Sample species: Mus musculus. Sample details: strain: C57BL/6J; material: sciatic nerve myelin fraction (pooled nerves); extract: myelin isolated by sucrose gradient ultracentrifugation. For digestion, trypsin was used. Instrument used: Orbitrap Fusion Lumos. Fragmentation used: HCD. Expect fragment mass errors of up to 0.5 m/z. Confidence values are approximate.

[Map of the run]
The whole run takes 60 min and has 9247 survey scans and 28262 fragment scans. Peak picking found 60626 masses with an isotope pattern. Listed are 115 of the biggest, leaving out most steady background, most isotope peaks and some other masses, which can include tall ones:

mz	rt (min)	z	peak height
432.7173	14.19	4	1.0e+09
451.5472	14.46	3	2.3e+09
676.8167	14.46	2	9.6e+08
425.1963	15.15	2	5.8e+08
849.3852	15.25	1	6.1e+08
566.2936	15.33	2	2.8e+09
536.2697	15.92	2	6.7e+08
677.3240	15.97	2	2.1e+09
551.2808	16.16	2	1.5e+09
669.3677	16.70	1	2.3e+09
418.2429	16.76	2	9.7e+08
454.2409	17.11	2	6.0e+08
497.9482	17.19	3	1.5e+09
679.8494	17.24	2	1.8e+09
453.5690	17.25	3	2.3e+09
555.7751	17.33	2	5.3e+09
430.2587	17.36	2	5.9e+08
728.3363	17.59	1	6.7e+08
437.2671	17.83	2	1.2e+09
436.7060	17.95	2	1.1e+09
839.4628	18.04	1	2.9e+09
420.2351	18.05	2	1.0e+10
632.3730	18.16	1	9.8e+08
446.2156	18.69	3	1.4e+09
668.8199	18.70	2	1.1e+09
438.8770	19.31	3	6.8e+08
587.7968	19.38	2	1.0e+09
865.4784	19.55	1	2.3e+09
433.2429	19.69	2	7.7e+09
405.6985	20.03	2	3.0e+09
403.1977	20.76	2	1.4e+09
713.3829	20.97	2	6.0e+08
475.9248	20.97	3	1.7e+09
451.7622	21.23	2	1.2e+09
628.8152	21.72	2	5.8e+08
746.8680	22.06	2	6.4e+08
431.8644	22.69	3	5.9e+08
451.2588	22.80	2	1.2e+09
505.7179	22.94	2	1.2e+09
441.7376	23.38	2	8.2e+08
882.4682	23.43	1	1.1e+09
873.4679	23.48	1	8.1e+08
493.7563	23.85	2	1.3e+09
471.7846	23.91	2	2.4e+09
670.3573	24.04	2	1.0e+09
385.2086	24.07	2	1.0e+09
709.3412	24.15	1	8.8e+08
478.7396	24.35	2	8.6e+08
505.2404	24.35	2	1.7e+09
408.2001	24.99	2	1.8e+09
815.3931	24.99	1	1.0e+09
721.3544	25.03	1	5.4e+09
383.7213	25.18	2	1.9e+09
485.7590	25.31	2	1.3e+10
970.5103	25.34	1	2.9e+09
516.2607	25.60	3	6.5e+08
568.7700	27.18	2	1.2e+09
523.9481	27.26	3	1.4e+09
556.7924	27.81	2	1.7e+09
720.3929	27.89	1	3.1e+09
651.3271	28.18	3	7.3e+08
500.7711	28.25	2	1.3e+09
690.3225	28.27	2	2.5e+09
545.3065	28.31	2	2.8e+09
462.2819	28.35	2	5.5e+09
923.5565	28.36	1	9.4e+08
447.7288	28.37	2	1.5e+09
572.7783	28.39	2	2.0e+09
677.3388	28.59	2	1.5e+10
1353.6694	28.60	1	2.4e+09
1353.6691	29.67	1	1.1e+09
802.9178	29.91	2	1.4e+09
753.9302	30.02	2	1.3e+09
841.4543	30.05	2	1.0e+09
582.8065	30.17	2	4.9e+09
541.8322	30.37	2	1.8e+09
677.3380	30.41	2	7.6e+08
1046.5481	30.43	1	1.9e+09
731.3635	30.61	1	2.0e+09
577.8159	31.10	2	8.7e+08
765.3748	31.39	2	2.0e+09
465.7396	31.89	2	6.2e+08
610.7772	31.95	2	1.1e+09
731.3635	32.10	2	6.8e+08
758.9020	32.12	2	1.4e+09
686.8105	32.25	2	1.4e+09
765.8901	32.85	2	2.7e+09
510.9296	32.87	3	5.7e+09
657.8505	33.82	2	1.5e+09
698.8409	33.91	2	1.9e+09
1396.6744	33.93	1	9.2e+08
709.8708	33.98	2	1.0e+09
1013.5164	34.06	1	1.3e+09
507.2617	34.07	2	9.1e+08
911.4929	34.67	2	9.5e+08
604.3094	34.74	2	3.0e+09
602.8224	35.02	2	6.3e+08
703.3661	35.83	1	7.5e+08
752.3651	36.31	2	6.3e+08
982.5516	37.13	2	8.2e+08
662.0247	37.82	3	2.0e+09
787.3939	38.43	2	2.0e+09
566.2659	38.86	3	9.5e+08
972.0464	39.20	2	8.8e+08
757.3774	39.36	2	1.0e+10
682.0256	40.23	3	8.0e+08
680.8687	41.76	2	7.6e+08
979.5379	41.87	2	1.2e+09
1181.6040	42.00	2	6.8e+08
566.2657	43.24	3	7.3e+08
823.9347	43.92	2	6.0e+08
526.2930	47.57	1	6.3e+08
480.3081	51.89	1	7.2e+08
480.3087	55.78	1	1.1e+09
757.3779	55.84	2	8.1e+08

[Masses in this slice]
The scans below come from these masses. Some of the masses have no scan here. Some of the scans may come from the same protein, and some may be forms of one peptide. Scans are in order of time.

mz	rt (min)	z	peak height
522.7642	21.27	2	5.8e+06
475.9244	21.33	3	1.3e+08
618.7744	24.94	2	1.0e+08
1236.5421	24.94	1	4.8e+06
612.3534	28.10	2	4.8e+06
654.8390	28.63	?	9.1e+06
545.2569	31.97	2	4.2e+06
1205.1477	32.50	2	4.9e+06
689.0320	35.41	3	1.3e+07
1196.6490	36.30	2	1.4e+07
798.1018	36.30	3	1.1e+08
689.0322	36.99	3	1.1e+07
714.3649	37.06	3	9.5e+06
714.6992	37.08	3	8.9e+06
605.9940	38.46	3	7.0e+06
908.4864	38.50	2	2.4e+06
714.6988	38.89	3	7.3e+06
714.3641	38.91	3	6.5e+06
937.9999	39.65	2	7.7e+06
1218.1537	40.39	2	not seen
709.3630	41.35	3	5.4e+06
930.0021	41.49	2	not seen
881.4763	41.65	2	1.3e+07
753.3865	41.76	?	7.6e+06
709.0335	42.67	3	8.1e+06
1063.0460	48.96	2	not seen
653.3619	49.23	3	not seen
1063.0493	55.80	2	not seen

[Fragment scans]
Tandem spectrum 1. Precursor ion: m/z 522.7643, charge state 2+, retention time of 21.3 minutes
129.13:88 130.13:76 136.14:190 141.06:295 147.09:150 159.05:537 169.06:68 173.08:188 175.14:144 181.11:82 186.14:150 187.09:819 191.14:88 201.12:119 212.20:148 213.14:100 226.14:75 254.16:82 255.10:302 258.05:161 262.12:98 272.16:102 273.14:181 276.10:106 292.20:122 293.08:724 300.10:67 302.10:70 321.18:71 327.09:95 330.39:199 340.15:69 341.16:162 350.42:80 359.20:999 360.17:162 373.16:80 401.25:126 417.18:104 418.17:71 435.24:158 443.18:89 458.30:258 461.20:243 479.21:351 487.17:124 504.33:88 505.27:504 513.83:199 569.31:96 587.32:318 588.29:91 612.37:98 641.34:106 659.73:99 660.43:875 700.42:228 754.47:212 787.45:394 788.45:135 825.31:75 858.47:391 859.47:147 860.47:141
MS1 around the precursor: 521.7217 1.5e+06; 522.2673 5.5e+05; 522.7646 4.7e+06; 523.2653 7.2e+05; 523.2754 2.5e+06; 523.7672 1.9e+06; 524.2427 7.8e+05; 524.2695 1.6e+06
Peak annotations:
y1 +K 147.09
y2 +D 262.12
y3 +P 359.20
y4 +V 458.30
y5 +E 587.32
y6 +I 700.42
y7 +S 787.45
y8 +A 858.47
b2 +GE 187.09
b3 +A 258.05
y1-18 129.13
y3-18 341.16
b2-18 169.06
b4-18 327.09
a2 159.05
b6-18 or y5-18 569.31
precursor-18^2 513.83
y3+i 360.17
y5+i 588.29
y7+i 788.45
y8+i 859.47
Putative peptide: GEASIEVPDK (confident, 99%)
Protein: Periaxin (Prx, O55103)

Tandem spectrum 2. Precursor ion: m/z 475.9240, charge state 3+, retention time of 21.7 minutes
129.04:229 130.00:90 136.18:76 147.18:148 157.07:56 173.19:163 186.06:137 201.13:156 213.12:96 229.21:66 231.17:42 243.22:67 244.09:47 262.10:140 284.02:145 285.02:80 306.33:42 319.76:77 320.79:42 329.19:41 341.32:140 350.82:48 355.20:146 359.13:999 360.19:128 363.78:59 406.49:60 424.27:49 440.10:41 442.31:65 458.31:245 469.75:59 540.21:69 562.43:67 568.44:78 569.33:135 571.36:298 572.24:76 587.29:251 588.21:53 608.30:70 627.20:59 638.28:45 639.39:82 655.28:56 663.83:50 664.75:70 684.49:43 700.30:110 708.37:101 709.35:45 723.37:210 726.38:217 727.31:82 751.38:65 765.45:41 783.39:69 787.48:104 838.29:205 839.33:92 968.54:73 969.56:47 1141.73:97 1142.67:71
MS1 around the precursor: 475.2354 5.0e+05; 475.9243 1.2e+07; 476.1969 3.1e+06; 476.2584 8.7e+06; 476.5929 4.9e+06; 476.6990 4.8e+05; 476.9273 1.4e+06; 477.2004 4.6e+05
Compared with scan 1, the neutral mass is about 381.24 Da heavier. The peaks in common include scan 1's y1, y2, y3, y4, y5, y6 and y7. Moved by the same mass: scan 1's b2 to 568.44 (b6 here), b3 to 639.39 (b7 here).
Peak annotations:
y1 +K 147.18
y2 +D 262.10
y3 +P 359.13
y4 +V 458.31
y5 +E 587.29
y6 +I 700.30
y6^2 350.82
y7 +S 787.48
y11 1141.73
y11^2 571.36
y13^2 +GK 663.83
b2 +VG 157.07
b6 568.44
b7 +A 639.39
b8 +S 726.38
b8^2 363.78
b10 +IE 968.54
y3-18 341.32
y5-18 569.33
b8-18 708.37
a2 or y1-18 129.04
y3+i 360.19
y5+i 588.21
b8+i 727.31
b10+i 969.56
y11+i 1142.67
Putative peptide: VGKPGEASIEVPDK (confident, 99%)
Protein: Periaxin (Prx, O55103)

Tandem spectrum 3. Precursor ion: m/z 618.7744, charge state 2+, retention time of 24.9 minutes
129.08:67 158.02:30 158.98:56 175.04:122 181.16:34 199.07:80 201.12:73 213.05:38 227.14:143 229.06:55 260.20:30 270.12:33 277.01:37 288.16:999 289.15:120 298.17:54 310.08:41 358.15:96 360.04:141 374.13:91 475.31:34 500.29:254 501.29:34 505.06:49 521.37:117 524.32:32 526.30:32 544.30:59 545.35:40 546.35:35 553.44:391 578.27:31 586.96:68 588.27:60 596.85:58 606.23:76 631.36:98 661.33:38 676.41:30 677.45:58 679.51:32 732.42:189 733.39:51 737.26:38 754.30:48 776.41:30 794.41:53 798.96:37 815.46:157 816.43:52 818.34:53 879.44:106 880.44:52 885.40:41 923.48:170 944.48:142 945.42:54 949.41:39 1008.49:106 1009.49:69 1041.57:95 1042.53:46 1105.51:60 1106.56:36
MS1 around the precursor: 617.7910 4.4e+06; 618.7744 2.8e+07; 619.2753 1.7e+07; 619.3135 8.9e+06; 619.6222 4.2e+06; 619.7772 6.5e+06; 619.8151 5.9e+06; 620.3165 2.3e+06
Peak annotations:
y1 +R 175.04
y2 +I 288.16
y4 +PD 500.29
y5 +M 631.36
y6 +T 732.42
y7 +M(ox) 879.44
y8 +E 1008.49
y9 +P 1105.51
y9^2 553.44
b2 +MP 229.06
b3 +E 358.15
b5 +M(ox)T 606.23
b6 +M 737.26
b8 +PD 949.41
y1-17 158.02
y2-18 270.12
b5-18 588.27
a2 201.12
a5 578.27
y4+i 501.29
y6+i 733.39
y7+i 880.44
y8+i 1009.49
y9+i 1106.56
Putative peptide: MPEM(ox)TMPDIR (confident, 99%)
Protein: Periaxin (Prx, O55103)

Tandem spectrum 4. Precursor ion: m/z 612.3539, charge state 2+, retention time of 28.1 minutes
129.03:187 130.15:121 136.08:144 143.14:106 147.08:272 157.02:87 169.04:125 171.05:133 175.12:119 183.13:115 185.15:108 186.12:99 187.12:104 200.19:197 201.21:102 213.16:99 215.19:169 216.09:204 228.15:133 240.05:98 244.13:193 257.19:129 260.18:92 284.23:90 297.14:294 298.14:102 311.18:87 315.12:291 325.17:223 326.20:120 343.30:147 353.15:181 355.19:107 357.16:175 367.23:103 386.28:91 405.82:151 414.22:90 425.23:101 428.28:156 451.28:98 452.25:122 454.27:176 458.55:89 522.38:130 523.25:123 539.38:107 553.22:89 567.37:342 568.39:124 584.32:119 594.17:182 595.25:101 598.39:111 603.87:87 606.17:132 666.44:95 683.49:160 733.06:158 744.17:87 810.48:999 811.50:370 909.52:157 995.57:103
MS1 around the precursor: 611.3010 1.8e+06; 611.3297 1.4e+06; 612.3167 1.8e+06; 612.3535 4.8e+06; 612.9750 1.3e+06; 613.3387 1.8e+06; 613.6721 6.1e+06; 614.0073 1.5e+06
Peak annotations:
y1 +K 147.08
y2 +P 244.13
y5 +VQL 584.32
y7 +PE 810.48
y7^2 405.82
y8 +V 909.52
b2 +VS 187.12
b3 +Q 315.12
b4 +V 414.22
y1-18 129.03
y5-17 567.37
b2-18 169.04
b3-18 297.14
a4 386.28
y3 or y6^2 357.16
y5-17+i 568.39
y7+i 811.50
Putative peptide: VSQVPEVQLPK (confident, 99%)
Protein: Periaxin (Prx, O55103)

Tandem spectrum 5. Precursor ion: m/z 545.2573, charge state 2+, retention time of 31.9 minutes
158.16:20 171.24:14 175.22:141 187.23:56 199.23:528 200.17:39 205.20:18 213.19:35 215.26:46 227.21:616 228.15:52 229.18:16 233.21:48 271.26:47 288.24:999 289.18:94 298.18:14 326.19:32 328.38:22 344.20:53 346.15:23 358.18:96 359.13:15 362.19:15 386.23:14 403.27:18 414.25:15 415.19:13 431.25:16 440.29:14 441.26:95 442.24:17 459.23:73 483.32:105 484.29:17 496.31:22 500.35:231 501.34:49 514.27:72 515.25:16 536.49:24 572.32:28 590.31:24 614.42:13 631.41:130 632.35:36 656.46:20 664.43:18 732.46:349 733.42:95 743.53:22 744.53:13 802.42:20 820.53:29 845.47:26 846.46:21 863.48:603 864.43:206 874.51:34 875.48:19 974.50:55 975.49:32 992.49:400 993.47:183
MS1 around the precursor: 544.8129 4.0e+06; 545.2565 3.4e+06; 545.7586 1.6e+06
Relative to scan 3, this peptide measures about 147.03 Da lighter. Shared peaks include that scan's y1, y2, y4, y5 and y6. Shifted by that mass: scan 3's b5 to 459.23 (b4 here), b6 to 590.31 (b5 here), b8 to 802.42 (b7 here).
Peak annotations:
y1 +R 175.22
y2 +I 288.24
y3 +D 403.27
y4 +P 500.35
y5 +M 631.41
y6 +T 732.46
y7 +M 863.48
y8 +E 992.49
b2 +PE 227.21
b3 +M 358.18
b4 +T 459.23
b5 +M 590.31
b7 +PD 802.42
y2-17 271.26
y4-17 483.32
y7-18 845.47
y8-18 974.50
b4-18 441.26
b5-18 572.32
a2 199.23
precursor-18^2 536.49
b3+i 359.13
b4-18+i 442.24
y4-17+i 484.29
y4+i 501.34
y5+i 632.35
y6+i 733.42
y7+i 864.43
y8+i 993.47
Putative peptide: PEMTMPDIR (confident, 99%)
Protein: Periaxin (Prx, O55103)

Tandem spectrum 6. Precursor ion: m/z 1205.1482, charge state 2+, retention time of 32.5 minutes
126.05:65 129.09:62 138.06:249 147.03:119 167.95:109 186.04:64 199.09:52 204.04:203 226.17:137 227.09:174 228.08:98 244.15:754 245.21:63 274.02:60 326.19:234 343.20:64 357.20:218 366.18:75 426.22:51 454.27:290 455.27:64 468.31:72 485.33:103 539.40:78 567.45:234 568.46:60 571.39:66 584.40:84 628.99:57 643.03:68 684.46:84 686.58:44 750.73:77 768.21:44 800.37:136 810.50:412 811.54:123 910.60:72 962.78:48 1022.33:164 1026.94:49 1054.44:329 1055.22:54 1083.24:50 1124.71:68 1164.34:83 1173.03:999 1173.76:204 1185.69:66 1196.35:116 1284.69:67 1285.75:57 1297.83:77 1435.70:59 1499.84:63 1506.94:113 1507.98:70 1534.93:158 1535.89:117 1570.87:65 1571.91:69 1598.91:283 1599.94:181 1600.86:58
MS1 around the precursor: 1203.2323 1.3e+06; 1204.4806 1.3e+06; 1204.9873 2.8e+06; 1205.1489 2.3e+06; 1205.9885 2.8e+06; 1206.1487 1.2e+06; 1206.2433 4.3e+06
Peak annotations:
y1 +K 147.03
y2 +P 244.15
y3 +L 357.20
y4 +Q 485.33
y5 +V 584.40
y7 +PE 810.50
y10 +SQV 1124.71
y18^2 1054.44
b5 571.39
b6 +L 684.46
b8 +PE 910.60
b10 +M(ox)Q 1185.69
b11 +V 1284.69
b13 +SQ 1499.84
b14 +V 1598.91
b14^2 800.37
y1-18 129.09
y2-18 226.17
y2-17 227.09
y4-17 468.31
a3 274.02
a14 1570.87
y7+i 811.54
b11+i 1285.75
b14+i 1599.94
Putative peptide: VSDIRLPEM(ox)QVSQVPEVQLPK at M+1 (probable, 95%)
Protein: Periaxin (Prx, O55103)

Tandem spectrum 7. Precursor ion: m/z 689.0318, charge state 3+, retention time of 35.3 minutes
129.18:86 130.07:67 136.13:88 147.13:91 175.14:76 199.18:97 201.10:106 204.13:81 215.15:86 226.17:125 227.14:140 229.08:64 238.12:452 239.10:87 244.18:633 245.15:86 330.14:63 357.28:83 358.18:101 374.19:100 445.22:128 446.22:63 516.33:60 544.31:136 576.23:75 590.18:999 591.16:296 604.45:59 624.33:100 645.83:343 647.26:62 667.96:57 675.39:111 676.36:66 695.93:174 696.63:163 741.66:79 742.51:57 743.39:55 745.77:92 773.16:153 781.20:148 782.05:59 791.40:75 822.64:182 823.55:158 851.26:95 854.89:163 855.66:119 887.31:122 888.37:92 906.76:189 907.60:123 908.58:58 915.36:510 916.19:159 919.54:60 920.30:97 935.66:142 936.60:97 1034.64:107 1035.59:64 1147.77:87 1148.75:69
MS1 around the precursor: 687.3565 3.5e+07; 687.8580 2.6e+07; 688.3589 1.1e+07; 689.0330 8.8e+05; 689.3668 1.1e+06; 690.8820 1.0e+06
Peak annotations:
y1 +K 147.13
y2 +P 244.18
y3 +L 357.28
y10^2 590.18
y12^2 +PD 695.93
y13^2 +V 745.77
y14^2 +A 781.20
y17^3 +PEM(ox) 645.83
b2 +MP 229.08
b3 +E 358.18
b5 +M(ox)A 576.23
b6 +V 675.39
b8 +PD 887.31
b13^2 741.66
y1-18 129.18
y2-18 226.17
y2-17 227.14
b12-18^2 667.96
a2 201.10
a3 330.14
b15^2 or y15^2 854.89
Putative peptide: MPEM(ox)AVPDVRLPEVQLPK (probable, 95%)
Protein: Periaxin (Prx, O55103)

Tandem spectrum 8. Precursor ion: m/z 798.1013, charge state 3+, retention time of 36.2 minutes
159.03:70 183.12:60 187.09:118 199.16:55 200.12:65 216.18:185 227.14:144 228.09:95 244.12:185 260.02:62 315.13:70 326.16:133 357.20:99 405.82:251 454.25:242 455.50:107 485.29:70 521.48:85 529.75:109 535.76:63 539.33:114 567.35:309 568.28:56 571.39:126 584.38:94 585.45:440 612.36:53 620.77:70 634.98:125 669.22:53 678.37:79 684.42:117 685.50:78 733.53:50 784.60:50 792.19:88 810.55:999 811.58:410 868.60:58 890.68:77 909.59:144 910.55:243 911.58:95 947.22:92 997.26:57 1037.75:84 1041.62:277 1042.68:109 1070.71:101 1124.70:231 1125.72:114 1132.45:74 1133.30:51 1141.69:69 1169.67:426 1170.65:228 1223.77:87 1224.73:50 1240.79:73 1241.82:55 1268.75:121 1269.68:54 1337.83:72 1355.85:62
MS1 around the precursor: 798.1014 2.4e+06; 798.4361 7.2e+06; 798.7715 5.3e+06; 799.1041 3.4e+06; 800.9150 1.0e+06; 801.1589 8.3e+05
Against scan 4, the neutral mass is about 1168.59 Da heavier. Recurring here: that scan's b2, y2, y5, y7, y7^2 and y8.
Peak annotations:
y2 +PK 244.12
y4 +QL 485.29
y5 +V 584.38
y7 +PE 810.55
y7^2 405.82
y8 +V 909.59
y9 +Q 1037.75
y10 +S 1124.70
y11 +V 1223.77
y11^2 612.36
b2 +VS 187.09
b5 +DIR 571.39
b6 +L 684.42
b8 +PE 910.55
b9 +M 1041.62
b9^2 521.48
b10 +Q 1169.67
b10^2 585.45
b11 +V 1268.75
b11^2 634.98
b12 +S 1355.85
b12^2 678.37
y2-17 227.14
y5-17 567.35
b12-18 1337.83
y3 or y6^2 357.20
y5-17+i 568.28
y7+i 811.58
b9+i 1042.68
y10+i 1125.72
b10+i 1170.65
y11+i 1224.73
b11+i 1269.68
Putative peptide: VSDIRLPEMQVSQVPEVQLPK (confident, 99%)
Protein: Periaxin (Prx, O55103)

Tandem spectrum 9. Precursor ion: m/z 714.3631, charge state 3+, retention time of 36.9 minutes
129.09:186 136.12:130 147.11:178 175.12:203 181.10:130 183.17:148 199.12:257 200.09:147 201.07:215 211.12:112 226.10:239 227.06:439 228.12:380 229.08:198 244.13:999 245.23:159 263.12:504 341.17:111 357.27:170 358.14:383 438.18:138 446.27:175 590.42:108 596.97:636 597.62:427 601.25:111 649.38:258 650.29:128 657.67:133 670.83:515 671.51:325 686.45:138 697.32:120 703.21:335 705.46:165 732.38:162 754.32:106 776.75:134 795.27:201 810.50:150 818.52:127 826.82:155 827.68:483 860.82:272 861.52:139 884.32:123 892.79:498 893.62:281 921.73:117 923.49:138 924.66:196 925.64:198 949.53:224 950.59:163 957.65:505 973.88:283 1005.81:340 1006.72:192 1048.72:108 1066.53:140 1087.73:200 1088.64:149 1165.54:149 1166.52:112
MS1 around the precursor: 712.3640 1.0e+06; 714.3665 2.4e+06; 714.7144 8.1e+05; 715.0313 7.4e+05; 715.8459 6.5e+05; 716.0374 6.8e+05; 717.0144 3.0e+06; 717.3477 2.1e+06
Peak annotations:
y1 +K 147.11
y2 +P 244.13
y3 +L 357.27
y7 810.50
y8 +L 923.49
y10^2 +IR 596.97
y12^2 +PD 703.21
y13^2 +M(ox) 776.75
y14^2 +T 826.82
y17^2 +PEM 1005.81
y17^3 670.83
b3 +MPE 358.14
b5 +MT 590.42
y1-18 129.09
y2-18 226.10
b2-18 211.12
a2 201.07
y15^2 or b15^2 892.79
b16^2 or b8 949.53
Putative peptide: MPEMTM(ox)PDIRLPEVQLPK (probable, 95%)
Protein: Periaxin (Prx, O55103)

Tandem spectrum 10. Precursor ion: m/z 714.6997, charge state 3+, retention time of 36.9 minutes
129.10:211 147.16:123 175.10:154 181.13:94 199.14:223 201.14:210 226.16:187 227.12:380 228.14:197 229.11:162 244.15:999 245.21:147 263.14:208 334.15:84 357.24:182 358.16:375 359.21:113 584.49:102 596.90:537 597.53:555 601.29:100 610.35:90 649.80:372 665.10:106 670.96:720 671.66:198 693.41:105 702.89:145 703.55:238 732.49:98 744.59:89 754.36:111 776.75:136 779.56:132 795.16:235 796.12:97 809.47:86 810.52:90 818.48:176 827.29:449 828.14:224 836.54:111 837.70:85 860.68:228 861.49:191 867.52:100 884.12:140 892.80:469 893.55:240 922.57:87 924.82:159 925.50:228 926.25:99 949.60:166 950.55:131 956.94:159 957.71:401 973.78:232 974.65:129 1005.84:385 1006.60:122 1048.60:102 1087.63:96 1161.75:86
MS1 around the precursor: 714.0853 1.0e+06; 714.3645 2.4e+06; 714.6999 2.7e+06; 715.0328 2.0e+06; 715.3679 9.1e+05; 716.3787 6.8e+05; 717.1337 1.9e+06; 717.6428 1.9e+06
Peak annotations:
y1 +K 147.16
y2 +P 244.15
y3 +L 357.24
y5 +VQ 584.49
y7 +PE 810.52
y10^2 +IRL 596.90
y12^2 +PD 702.89
y13^2 +M(ox) 776.75
y14^2 +T 827.29
y16^2 +EM 956.94
y17^2 +P 1005.84
y17^3 670.96
b3 +MPE 358.16
b13^2 779.56
b16^2 +VQL 949.60
y1-18 129.10
y2-18 226.16
y2-17 227.12
a2 201.14
y15^2 or b15^2 892.80
b3+i 359.21
Putative peptide: MPEMTM(ox)PDIRLPEVQLPK at M+1 (probable, 90%)
Protein: Periaxin (Prx, O55103)

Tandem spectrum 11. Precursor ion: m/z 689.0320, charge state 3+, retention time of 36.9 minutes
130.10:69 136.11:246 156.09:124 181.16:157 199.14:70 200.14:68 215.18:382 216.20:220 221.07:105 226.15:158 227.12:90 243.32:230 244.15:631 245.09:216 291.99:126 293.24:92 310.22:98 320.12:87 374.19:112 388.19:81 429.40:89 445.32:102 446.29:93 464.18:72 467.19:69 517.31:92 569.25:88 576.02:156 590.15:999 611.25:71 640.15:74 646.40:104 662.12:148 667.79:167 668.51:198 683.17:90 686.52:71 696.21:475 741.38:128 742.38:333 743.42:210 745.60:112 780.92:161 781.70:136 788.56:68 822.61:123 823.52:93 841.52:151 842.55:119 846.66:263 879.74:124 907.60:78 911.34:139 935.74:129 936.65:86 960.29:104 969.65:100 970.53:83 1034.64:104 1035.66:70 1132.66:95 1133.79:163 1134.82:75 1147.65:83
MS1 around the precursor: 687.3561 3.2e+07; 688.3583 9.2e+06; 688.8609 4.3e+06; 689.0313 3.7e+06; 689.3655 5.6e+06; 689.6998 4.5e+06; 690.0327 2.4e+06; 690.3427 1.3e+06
Same precursor as scan 7, but 2 min later. A modification may sit on another residue here, which would move the fragments between the two sites. The peaks in common include scan 7's b5, b13^2, y2, y10^2, y12^2, y13^2 and y14^2.
Peak annotations:
y2 +PK 244.15
y4^2 +QL 243.32
y10^2 590.15
y12^2 +PD 696.21
y13^2 +V 745.60
y14^2 +A 780.92
y15^2 +M 846.66
y17^3 +PE 640.15
b3 +M(ox)PE 374.19
b5 +MA 576.02
b13^2 741.38
y1-17 130.10
y2-18 226.15
y4-18 467.19
b12-18^2 667.79
y16^2 or b16^2 911.34
precursor-18^3 683.17
Putative peptide: M(ox)PEMAVPDVRLPEVQLPK (confident, 98%)
Protein: Periaxin (Prx, O55103)

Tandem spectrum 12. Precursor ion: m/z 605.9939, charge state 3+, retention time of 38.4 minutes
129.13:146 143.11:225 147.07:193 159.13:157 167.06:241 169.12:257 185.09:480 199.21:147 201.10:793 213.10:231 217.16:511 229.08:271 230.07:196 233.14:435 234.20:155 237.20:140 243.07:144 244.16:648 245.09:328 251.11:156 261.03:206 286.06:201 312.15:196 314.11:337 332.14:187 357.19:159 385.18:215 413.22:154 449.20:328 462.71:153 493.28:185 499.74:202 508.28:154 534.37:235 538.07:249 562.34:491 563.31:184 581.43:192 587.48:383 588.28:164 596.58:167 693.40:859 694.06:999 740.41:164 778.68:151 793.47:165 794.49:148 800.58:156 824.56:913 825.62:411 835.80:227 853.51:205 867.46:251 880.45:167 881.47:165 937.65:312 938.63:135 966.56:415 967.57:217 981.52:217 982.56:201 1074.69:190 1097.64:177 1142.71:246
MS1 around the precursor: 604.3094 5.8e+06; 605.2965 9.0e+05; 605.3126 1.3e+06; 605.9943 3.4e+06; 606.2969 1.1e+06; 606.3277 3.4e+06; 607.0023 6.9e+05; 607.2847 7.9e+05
Peak annotations:
y1 +K 147.07
y2 +P 244.16
y3 +L 357.19
y7 824.56
y8 +L 937.65
y9 +H 1074.69
y9^2 538.07
y10^2 +V 587.48
y12^2 +PD 693.40
y14^2 +AV 778.68
b2 +EM 261.03
b3 +A 332.14
y1-18 129.13
y5-17 581.43
b3-18 314.11
a2 233.14
b2-18 or y4^2 243.07
b4-18 or y7^2 413.22
b15^2 or y15-17^2 835.80
y7+i 825.62
y8+i 938.63
Putative peptide: EMAVPDVHLPELQLPK (confident, 99%)
Protein: Periaxin (Prx, O55103)

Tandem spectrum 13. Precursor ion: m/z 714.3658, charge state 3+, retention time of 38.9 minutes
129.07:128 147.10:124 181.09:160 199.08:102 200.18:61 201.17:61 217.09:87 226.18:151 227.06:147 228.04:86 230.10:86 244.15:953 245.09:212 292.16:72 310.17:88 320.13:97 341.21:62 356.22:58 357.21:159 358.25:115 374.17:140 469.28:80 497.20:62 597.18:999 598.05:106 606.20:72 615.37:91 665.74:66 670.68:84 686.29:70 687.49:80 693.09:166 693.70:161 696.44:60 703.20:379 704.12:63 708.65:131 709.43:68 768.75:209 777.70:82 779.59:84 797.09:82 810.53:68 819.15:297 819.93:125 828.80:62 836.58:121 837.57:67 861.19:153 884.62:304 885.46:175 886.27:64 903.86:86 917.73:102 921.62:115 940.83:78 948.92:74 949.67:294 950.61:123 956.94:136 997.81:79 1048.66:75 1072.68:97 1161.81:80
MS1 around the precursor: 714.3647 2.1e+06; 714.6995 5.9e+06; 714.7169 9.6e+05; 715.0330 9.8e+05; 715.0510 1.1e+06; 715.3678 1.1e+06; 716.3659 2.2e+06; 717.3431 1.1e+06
The same precursor as scan 9, but 2 min later. A modification may sit on another residue here, which would move the fragments between the two sites. Recurring here: that scan's y1, y2, y3, y7, y10^2 and y12^2.
Peak annotations:
y1 +K 147.10
y2 +P 244.15
y3 +L 357.21
y7 810.53
y10^2 +IRL 597.18
y12^2 +PD 703.20
y12^3 469.28
y13^2 +M 768.75
y14^2 +T 819.15
y15^2 +M 884.62
y16^2 +E 948.92
b3 +M(ox)PE 374.17
b5 +MT 606.20
b13^2 779.59
b14^2 +V 828.80
b16^2 +QL 949.67
y1-18 129.07
y2-18 226.18
y6-17 696.44
b3-18 356.22
a2 217.09
precursor-18^3 708.65
Putative peptide: M(ox)PEMTMPDIRLPEVQLPK (confident, 98%)
Protein: Periaxin (Prx, O55103)

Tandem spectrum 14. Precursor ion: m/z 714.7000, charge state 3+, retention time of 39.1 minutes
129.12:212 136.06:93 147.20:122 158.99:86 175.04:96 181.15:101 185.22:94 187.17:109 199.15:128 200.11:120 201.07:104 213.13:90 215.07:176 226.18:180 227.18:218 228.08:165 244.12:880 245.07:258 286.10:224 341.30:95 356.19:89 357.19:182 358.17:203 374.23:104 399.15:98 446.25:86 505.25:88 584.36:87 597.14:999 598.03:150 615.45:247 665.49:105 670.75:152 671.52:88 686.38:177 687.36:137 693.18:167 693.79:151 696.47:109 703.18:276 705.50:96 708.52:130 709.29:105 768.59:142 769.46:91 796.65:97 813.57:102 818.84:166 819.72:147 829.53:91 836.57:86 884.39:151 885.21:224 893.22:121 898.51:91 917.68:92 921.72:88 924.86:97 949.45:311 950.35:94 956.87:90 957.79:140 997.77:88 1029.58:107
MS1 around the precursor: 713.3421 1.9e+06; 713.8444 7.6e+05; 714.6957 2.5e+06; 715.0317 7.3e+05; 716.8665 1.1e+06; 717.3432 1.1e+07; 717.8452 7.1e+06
Peak annotations:
y1 +K 147.20
y2 +P 244.12
y3 +L 357.19
y5 +VQ 584.36
y10^2 597.14
y12^2 +PD 703.18
y13^2 +M 768.59
y14^2 +T 818.84
b3 +M(ox)PE 374.23
b4 +M 505.25
b15^2 893.22
y1-18 129.12
b3-18 356.19
y2-17 or b2-18 227.18
y17^2 or b17^2 997.77
precursor-18^3 708.52
Putative peptide: M(ox)PEMTMPDIRLPEVQLPK at M+1 (likely, 70%); alternatively MP(ox)EMTMPDIRLPEVQLPK at M+1 (unlikely, 25%)
Same sequence; the site is what is uncertain.
Protein: Periaxin (Prx, O55103)

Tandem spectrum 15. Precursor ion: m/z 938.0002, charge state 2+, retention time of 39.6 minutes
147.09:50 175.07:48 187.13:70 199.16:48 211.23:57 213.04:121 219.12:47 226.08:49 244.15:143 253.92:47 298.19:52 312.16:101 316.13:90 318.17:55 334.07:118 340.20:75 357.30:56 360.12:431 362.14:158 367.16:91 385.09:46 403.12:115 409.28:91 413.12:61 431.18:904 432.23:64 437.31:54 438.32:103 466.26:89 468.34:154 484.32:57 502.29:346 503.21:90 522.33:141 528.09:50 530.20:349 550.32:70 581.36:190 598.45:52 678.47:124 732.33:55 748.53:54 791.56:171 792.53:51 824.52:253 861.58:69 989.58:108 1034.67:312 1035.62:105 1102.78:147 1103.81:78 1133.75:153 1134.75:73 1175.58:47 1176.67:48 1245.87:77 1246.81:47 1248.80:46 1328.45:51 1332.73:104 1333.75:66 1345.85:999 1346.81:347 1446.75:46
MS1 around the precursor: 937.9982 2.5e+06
Peak annotations:
y1 +K 147.09
y2 +P 244.15
y3 +L 357.30
y5 +LQ 598.45
y7 +PE 824.52
y9 +PL 1034.67
y10 +V 1133.75
y11 +D 1248.80
y12 +P 1345.85
b2 +PD 213.04
b3 +M(ox) 360.12
b4 +A 431.18
b5 +V 530.20
y2-18 226.08
y3-17 340.20
y4-17 468.34
y5-17 581.36
b4-18 413.12
a4 403.12
a5 502.29
b4+i 432.23
y9+i 1035.62
y10+i 1134.75
y12+i 1346.81
Putative peptide: PDM(ox)AVPDVPLPELQLPK (probable, 95%)
Protein: Periaxin (Prx, O55103)

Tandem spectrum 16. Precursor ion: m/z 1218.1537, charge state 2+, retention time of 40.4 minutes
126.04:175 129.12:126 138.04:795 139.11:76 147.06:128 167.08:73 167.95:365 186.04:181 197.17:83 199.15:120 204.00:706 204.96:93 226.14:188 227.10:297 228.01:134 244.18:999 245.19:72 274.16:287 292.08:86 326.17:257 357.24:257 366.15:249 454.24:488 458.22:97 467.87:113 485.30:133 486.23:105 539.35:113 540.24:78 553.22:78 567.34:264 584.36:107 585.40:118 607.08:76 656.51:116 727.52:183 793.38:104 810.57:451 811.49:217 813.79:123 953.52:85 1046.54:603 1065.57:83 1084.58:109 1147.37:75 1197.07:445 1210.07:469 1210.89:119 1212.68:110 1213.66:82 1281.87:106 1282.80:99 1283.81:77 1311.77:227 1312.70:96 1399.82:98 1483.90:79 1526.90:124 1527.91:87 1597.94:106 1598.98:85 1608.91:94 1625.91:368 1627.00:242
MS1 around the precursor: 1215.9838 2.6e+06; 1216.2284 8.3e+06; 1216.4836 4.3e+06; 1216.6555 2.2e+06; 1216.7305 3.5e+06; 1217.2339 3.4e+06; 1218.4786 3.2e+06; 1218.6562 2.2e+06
Compared with scan 8, this peptide measures about 43.01 Da heavier. Recurring here: that scan's y2, y4, y5 and y7. Shifted by that mass, divided by the ion's charge: that scan's b6 to 727.52, b8 to 953.52, b9 to 1084.58, b10 to 1212.68, b10^2 to 607.08.
Peak annotations:
y1 +K 147.06
y2 +P 244.18
y3 +L 357.24
y4 +Q 485.30
y5 +V 584.36
y7 +PE 810.57
y18^2 1046.54
y20^2 +SD 1147.37
b4 458.22
b6 +RL 727.52
b8 +PE 953.52
b9 +M 1084.58
b10 +Q 1212.68
b10^2 607.08
b11 +V 1311.77
b11^2 656.51
b13 +SQ 1526.90
b14 +V 1625.91
y1-18 129.12
y2-18 226.14
y5-17 567.34
b14-17 1608.91
a14 1597.94
precursor-17^2 1210.07
y7+i 811.49
b10+i 1213.66
b11+i 1312.70
b13+i 1527.91
b14+i 1627.00
Putative peptide: (carb)-VSDIRLPEMQVSQVPEVQLPK (likely, 65%); alternatively something else (unlikely, 35%)
Protein: Periaxin (Prx, O55103), if the peptide is right

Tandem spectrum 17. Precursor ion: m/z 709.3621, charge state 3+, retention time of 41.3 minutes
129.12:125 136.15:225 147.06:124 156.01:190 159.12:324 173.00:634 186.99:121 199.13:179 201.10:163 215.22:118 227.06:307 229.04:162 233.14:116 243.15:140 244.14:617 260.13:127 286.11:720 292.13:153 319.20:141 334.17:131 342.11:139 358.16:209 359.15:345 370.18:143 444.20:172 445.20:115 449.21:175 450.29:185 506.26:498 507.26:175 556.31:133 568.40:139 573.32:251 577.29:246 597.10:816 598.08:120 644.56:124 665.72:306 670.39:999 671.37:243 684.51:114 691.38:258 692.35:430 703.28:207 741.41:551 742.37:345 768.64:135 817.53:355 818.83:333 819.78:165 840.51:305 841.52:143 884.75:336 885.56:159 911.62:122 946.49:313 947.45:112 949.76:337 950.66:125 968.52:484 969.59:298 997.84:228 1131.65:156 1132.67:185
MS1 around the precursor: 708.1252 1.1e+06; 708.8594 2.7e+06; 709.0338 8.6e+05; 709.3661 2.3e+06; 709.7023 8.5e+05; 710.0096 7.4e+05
Against scan 9, this peptide measures about 15.00 Da lighter. Shared peaks include scan 9's b3, y1, y2 and y10^2. Shifted by that mass, divided by the ion's charge: scan 9's y17^3 to 665.72.
Peak annotations:
y1 +K 147.06
y2 +P 244.14
y10^2 597.10
y16^2 949.76
y17^3 +P 665.72
b2 +MP 229.04
b3 +E 358.16
y1-18 129.12
y5-17 568.40
a2 201.10
b6-18 or y12^2 703.28
Putative peptide: MPEMTMPDIRLPEVQ(deam)LPK (likely, 80%); alternatively something else (unlikely, 20%)
Protein: Periaxin (Prx, O55103), if the peptide is right

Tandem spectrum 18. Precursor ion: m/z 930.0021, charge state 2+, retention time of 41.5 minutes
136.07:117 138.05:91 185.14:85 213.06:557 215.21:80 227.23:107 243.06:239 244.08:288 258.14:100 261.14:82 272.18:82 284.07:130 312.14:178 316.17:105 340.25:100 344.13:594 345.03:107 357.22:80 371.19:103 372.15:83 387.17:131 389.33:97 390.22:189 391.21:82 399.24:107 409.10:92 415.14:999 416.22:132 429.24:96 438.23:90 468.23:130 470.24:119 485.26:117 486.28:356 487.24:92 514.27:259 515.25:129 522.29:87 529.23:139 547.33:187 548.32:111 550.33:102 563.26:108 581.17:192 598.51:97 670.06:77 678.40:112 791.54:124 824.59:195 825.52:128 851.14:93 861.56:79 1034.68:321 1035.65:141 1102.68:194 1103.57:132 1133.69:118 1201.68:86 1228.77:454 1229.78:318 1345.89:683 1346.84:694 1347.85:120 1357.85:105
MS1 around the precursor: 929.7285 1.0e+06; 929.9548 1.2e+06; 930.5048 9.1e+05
Compared with scan 15, this peptide measures about 16.00 Da lighter. Shared peaks include scan 15's b2, y2, y3, y5, y7, y9, y10 and y12. Moved by the same mass: that scan's b3 to 344.13, b4 to 415.14, b5 to 514.27.
Peak annotations:
y2 +PK 244.08
y3 +L 357.22
y4 +Q 485.26
y5 +L 598.51
y7 +PE 824.59
y9 +PL 1034.68
y10 +V 1133.69
y12 +PD 1345.89
b2 +PD 213.06
b3 +M 344.13
b4 +A 415.14
b5 +V 514.27
y2-17 227.23
y3-17 340.25
y4-17 468.23
a2 185.14
a3 316.17
a4 387.17
a5 486.28
b4+i 416.22
Putative peptide: PDMAVPDVPLPELQLPK (confident, 99%)
Protein: Periaxin (Prx, O55103)

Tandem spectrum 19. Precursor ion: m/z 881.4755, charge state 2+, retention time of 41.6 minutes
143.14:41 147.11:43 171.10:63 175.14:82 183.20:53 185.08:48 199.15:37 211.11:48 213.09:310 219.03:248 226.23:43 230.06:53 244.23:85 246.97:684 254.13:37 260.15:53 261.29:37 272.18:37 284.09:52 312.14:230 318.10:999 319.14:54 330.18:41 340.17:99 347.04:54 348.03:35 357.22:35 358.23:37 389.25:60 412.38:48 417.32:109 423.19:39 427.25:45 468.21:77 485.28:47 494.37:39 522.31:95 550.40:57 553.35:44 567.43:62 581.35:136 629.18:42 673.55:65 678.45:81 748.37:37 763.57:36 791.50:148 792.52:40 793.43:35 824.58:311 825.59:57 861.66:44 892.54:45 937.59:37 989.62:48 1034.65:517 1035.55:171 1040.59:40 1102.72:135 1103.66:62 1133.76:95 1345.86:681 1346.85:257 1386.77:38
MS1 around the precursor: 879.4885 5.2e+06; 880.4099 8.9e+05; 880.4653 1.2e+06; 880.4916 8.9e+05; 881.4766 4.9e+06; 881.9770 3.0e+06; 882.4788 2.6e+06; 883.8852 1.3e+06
Relative to scan 18, this peptide measures about 97.05 Da lighter. The peaks in common include that scan's y2, y3, y4, y7, y9, y10 and y12. Moved by the same mass: that scan's b3 to 246.97 (b2 here), b4 to 318.10 (b3 here), b5 to 417.32 (b4 here).
Peak annotations:
y1 +K 147.11
y2 +P 244.23
y3 +L 357.22
y4 +Q 485.28
y7 +PEL 824.58
y8 +L 937.59
y9 +P 1034.65
y10 +V 1133.76
y10^2 567.43
y12 +PD 1345.86
y12^2 673.55
b2 +DM 246.97
b3 +A 318.10
b4 +V 417.32
b6 +PD 629.18
y2-18 226.23
y5-17 581.35
b2-17 230.06
a2 219.03
a4 389.25
y12+i 1346.85
Putative peptide: DMAVPDVPLPELQLPK (confident, 99%)
Protein: Periaxin (Prx, O55103)

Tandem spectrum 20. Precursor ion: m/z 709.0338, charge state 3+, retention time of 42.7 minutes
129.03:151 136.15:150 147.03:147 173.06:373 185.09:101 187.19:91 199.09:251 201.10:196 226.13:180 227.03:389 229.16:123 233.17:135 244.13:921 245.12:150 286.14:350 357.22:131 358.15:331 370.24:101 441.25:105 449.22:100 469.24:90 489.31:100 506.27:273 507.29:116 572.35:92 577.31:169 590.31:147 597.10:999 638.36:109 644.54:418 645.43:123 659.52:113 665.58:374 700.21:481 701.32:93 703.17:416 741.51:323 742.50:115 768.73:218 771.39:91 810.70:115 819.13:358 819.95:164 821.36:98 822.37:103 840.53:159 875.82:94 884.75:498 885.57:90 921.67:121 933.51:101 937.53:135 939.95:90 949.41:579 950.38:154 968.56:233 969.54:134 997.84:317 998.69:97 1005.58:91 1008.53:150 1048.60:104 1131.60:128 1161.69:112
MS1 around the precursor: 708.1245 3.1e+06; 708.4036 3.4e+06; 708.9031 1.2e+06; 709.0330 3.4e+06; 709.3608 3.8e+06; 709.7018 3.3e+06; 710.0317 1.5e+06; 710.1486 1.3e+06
Against scan 9, the neutral mass is about 15.99 Da lighter. Recurring here: scan 9's b3, b5, y1, y2, y3 and y10^2. Moved by the same mass, divided by the ion's charge: that scan's y13^2 to 768.73, y14^2 to 819.13, y17^2 to 997.84, y17^3 to 665.58.
Peak annotations:
y1 +K 147.03
y2 +P 244.13
y3 +L 357.22
y10^2 597.10
y12^3 +PD 469.24
y13^2 +M 768.73
y14^2 +T 819.13
y16^2 +EM 949.41
y17^2 +P 997.84
y17^3 665.58
b2 +MP 229.16
b3 +E 358.15
b4 +M 489.31
b5 +T 590.31
b13^2 771.39
b14^2 +V 821.36
y1-18 129.03
y2-18 226.13
a2 201.10
y15^2 or b15^2 884.75
Putative peptide: MPEMTMPDIRLPEVQLPK (confident, 99%)
Protein: Periaxin (Prx, O55103)

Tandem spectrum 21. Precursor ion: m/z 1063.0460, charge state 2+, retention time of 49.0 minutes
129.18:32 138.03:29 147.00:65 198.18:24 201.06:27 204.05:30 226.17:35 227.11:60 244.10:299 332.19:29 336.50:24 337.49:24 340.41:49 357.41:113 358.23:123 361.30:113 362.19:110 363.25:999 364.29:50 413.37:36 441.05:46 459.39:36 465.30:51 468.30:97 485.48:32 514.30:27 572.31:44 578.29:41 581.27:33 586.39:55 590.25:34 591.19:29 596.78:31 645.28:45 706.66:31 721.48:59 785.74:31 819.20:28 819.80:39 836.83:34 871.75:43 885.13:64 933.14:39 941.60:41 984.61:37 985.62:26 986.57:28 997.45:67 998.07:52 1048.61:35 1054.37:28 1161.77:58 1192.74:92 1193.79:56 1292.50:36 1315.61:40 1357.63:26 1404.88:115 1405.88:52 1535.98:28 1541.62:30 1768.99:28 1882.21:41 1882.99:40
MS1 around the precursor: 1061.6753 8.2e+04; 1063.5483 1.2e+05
The same neutral mass as scan 20, at another charge, but 6 min later. Recurring here: scan 20's b3, b5, y1, y2, y3 and y14^2.
Peak annotations:
y1 +K 147.00
y2 +P 244.10
y3 +L 357.41
y4 +Q 485.48
y10 1192.74
y12 +PD 1404.88
y13 +M 1535.98
y14^2 +T 819.20
b3 +MPE 358.23
b5 +MT 590.25
b6 +M 721.48
b11 1315.61
b13 +PE 1541.62
b15 +VQ 1768.99
y1-18 129.18
y2-18 226.17
y2-17 227.11
y4-17 468.30
b5-18 572.31
a2 201.06
y10+i 1193.79
y12+i 1405.88
Putative peptide: MPEMTMPDIRLPEVQLPK (confident, 99%)
Protein: Periaxin (Prx, O55103)

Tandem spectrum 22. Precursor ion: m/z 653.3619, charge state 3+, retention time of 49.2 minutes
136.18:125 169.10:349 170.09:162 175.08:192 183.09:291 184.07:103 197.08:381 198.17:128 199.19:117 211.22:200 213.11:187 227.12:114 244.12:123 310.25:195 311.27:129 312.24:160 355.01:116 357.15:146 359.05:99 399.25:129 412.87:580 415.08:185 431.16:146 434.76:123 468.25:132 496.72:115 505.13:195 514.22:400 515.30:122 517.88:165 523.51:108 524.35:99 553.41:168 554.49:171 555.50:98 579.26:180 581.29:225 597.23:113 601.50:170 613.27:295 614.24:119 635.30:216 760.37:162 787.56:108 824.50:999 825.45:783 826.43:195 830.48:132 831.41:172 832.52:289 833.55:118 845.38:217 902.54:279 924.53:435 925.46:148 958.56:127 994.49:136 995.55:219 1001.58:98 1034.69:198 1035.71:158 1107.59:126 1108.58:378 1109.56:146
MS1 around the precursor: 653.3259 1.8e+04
Relative to scan 18, the neutral mass is about 99.07 Da heavier. Shared peaks include scan 18's y2, y3, y7 and y9. Moved by the same mass: scan 18's b2 to 312.24 (b3 here), b4 to 514.22 (b5 here), b5 to 613.27 (b6 here).
Peak annotations:
y2 +PK 244.12
y3 +L 357.15
y7 824.50
y7^2 412.87
y9 +PL 1034.69
y9^2 517.88
b2 +VP 197.08
b3 +D 312.24
b5 +MA 514.22
b6 +V 613.27
b9 +PDV 924.53
y2-17 227.12
y4-17 468.25
a2 169.10
b5+i 515.30
b6+i 614.24
b9+i 925.46
y9+i 1035.71
Putative peptide: VPDMAVPDVPLPELQLPK (confident, 99%)
Protein: Periaxin (Prx, O55103)

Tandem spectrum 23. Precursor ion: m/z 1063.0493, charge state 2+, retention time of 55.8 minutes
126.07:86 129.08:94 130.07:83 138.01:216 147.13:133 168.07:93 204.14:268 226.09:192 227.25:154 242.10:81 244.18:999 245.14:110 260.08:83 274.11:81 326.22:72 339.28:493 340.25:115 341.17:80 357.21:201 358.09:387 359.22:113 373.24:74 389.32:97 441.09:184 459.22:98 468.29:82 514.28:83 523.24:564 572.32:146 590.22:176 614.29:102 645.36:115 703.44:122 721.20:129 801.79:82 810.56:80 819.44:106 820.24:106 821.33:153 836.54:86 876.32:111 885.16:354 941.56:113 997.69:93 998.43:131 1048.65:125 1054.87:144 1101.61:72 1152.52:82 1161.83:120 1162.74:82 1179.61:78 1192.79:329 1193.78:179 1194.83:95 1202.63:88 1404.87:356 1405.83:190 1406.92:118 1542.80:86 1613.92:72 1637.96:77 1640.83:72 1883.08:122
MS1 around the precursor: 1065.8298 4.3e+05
Same neutral mass as scan 20, at another charge, but 13 min later. Shared peaks include that scan's b3, b5, y1, y2, y3, y14^2 and y17^2.
Peak annotations:
y1 +K 147.13
y2 +P 244.18
y3 +L 357.21
y7 810.56
y10 +IRL 1192.79
y12 +PD 1404.87
y14^2 +TM 819.44
y17^2 +PEM 997.69
b3 +MPE 358.09
b5 +MT 590.22
b6 +M 721.20
b10 1202.63
b14 1640.83
b16^2 +QL 941.56
y1-18 129.08
y2-18 226.09
y3-18 339.28
y4-17 468.29
y11-18^2 645.36
b5-18 572.32
b3+i 359.22
y10+i 1193.78
y12+i 1405.83
Putative peptide: MPEMTMPDIRLPEVQLPK (confident, 99%)
Protein: Periaxin (Prx, O55103)

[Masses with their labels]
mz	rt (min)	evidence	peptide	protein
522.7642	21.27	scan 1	GEASIEVPDK	Prx
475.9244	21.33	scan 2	VGKPGEASIEVPDK	Prx
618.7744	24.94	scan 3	MPEM(ox)TMPDIR	Prx
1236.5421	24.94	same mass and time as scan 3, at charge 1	MPEM(ox)TMPDIR	Prx
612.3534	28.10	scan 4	VSQVPEVQLPK	Prx
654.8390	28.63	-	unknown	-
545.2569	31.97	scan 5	PEMTMPDIR	Prx
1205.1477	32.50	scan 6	VSDIRLPEM(ox)QVSQVPEVQLPK at M+1	Prx
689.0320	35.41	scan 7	MPEM(ox)AVPDVRLPEVQLPK	Prx
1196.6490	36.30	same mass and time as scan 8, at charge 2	VSDIRLPEMQVSQVPEVQLPK	Prx
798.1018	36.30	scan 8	VSDIRLPEMQVSQVPEVQLPK	Prx
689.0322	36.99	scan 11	M(ox)PEMAVPDVRLPEVQLPK	Prx
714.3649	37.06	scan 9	MPEMTM(ox)PDIRLPEVQLPK	Prx
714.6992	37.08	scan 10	MPEMTM(ox)PDIRLPEVQLPK at M+1	Prx
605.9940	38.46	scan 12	EMAVPDVHLPELQLPK	Prx
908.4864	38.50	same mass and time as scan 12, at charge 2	EMAVPDVHLPELQLPK	Prx
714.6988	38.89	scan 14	M(ox)PEMTMPDIRLPEVQLPK at M+1 (site uncertain)	Prx
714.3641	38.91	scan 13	M(ox)PEMTMPDIRLPEVQLPK	Prx
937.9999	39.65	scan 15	PDM(ox)AVPDVPLPELQLPK	Prx
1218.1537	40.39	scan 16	(carb)-VSDIRLPEMQVSQVPEVQLPK (uncertain)	Prx, if the peptide is right
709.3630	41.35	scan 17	MPEMTMPDIRLPEVQ(deam)LPK (uncertain)	Prx, if the peptide is right
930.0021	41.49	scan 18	PDMAVPDVPLPELQLPK	Prx
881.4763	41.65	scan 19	DMAVPDVPLPELQLPK	Prx
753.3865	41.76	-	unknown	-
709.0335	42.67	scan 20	MPEMTMPDIRLPEVQLPK	Prx
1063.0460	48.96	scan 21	MPEMTMPDIRLPEVQLPK	Prx
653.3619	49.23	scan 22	VPDMAVPDVPLPELQLPK	Prx
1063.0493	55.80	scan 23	MPEMTMPDIRLPEVQLPK	Prx

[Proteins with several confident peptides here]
- Scans 1, 2, 3, 4, 5, 6, 7, 8, 9, 10, 11, 12, 13, 14, 15, 18, 19, 20, 21, 22 and 23: 12 peptides of Periaxin (Prx, O55103). These scans cover residues 598-613, 622-639, 648-665, 684-722 and 764-777 of its 1391 residues. Scans 16 and 17 may belong here too.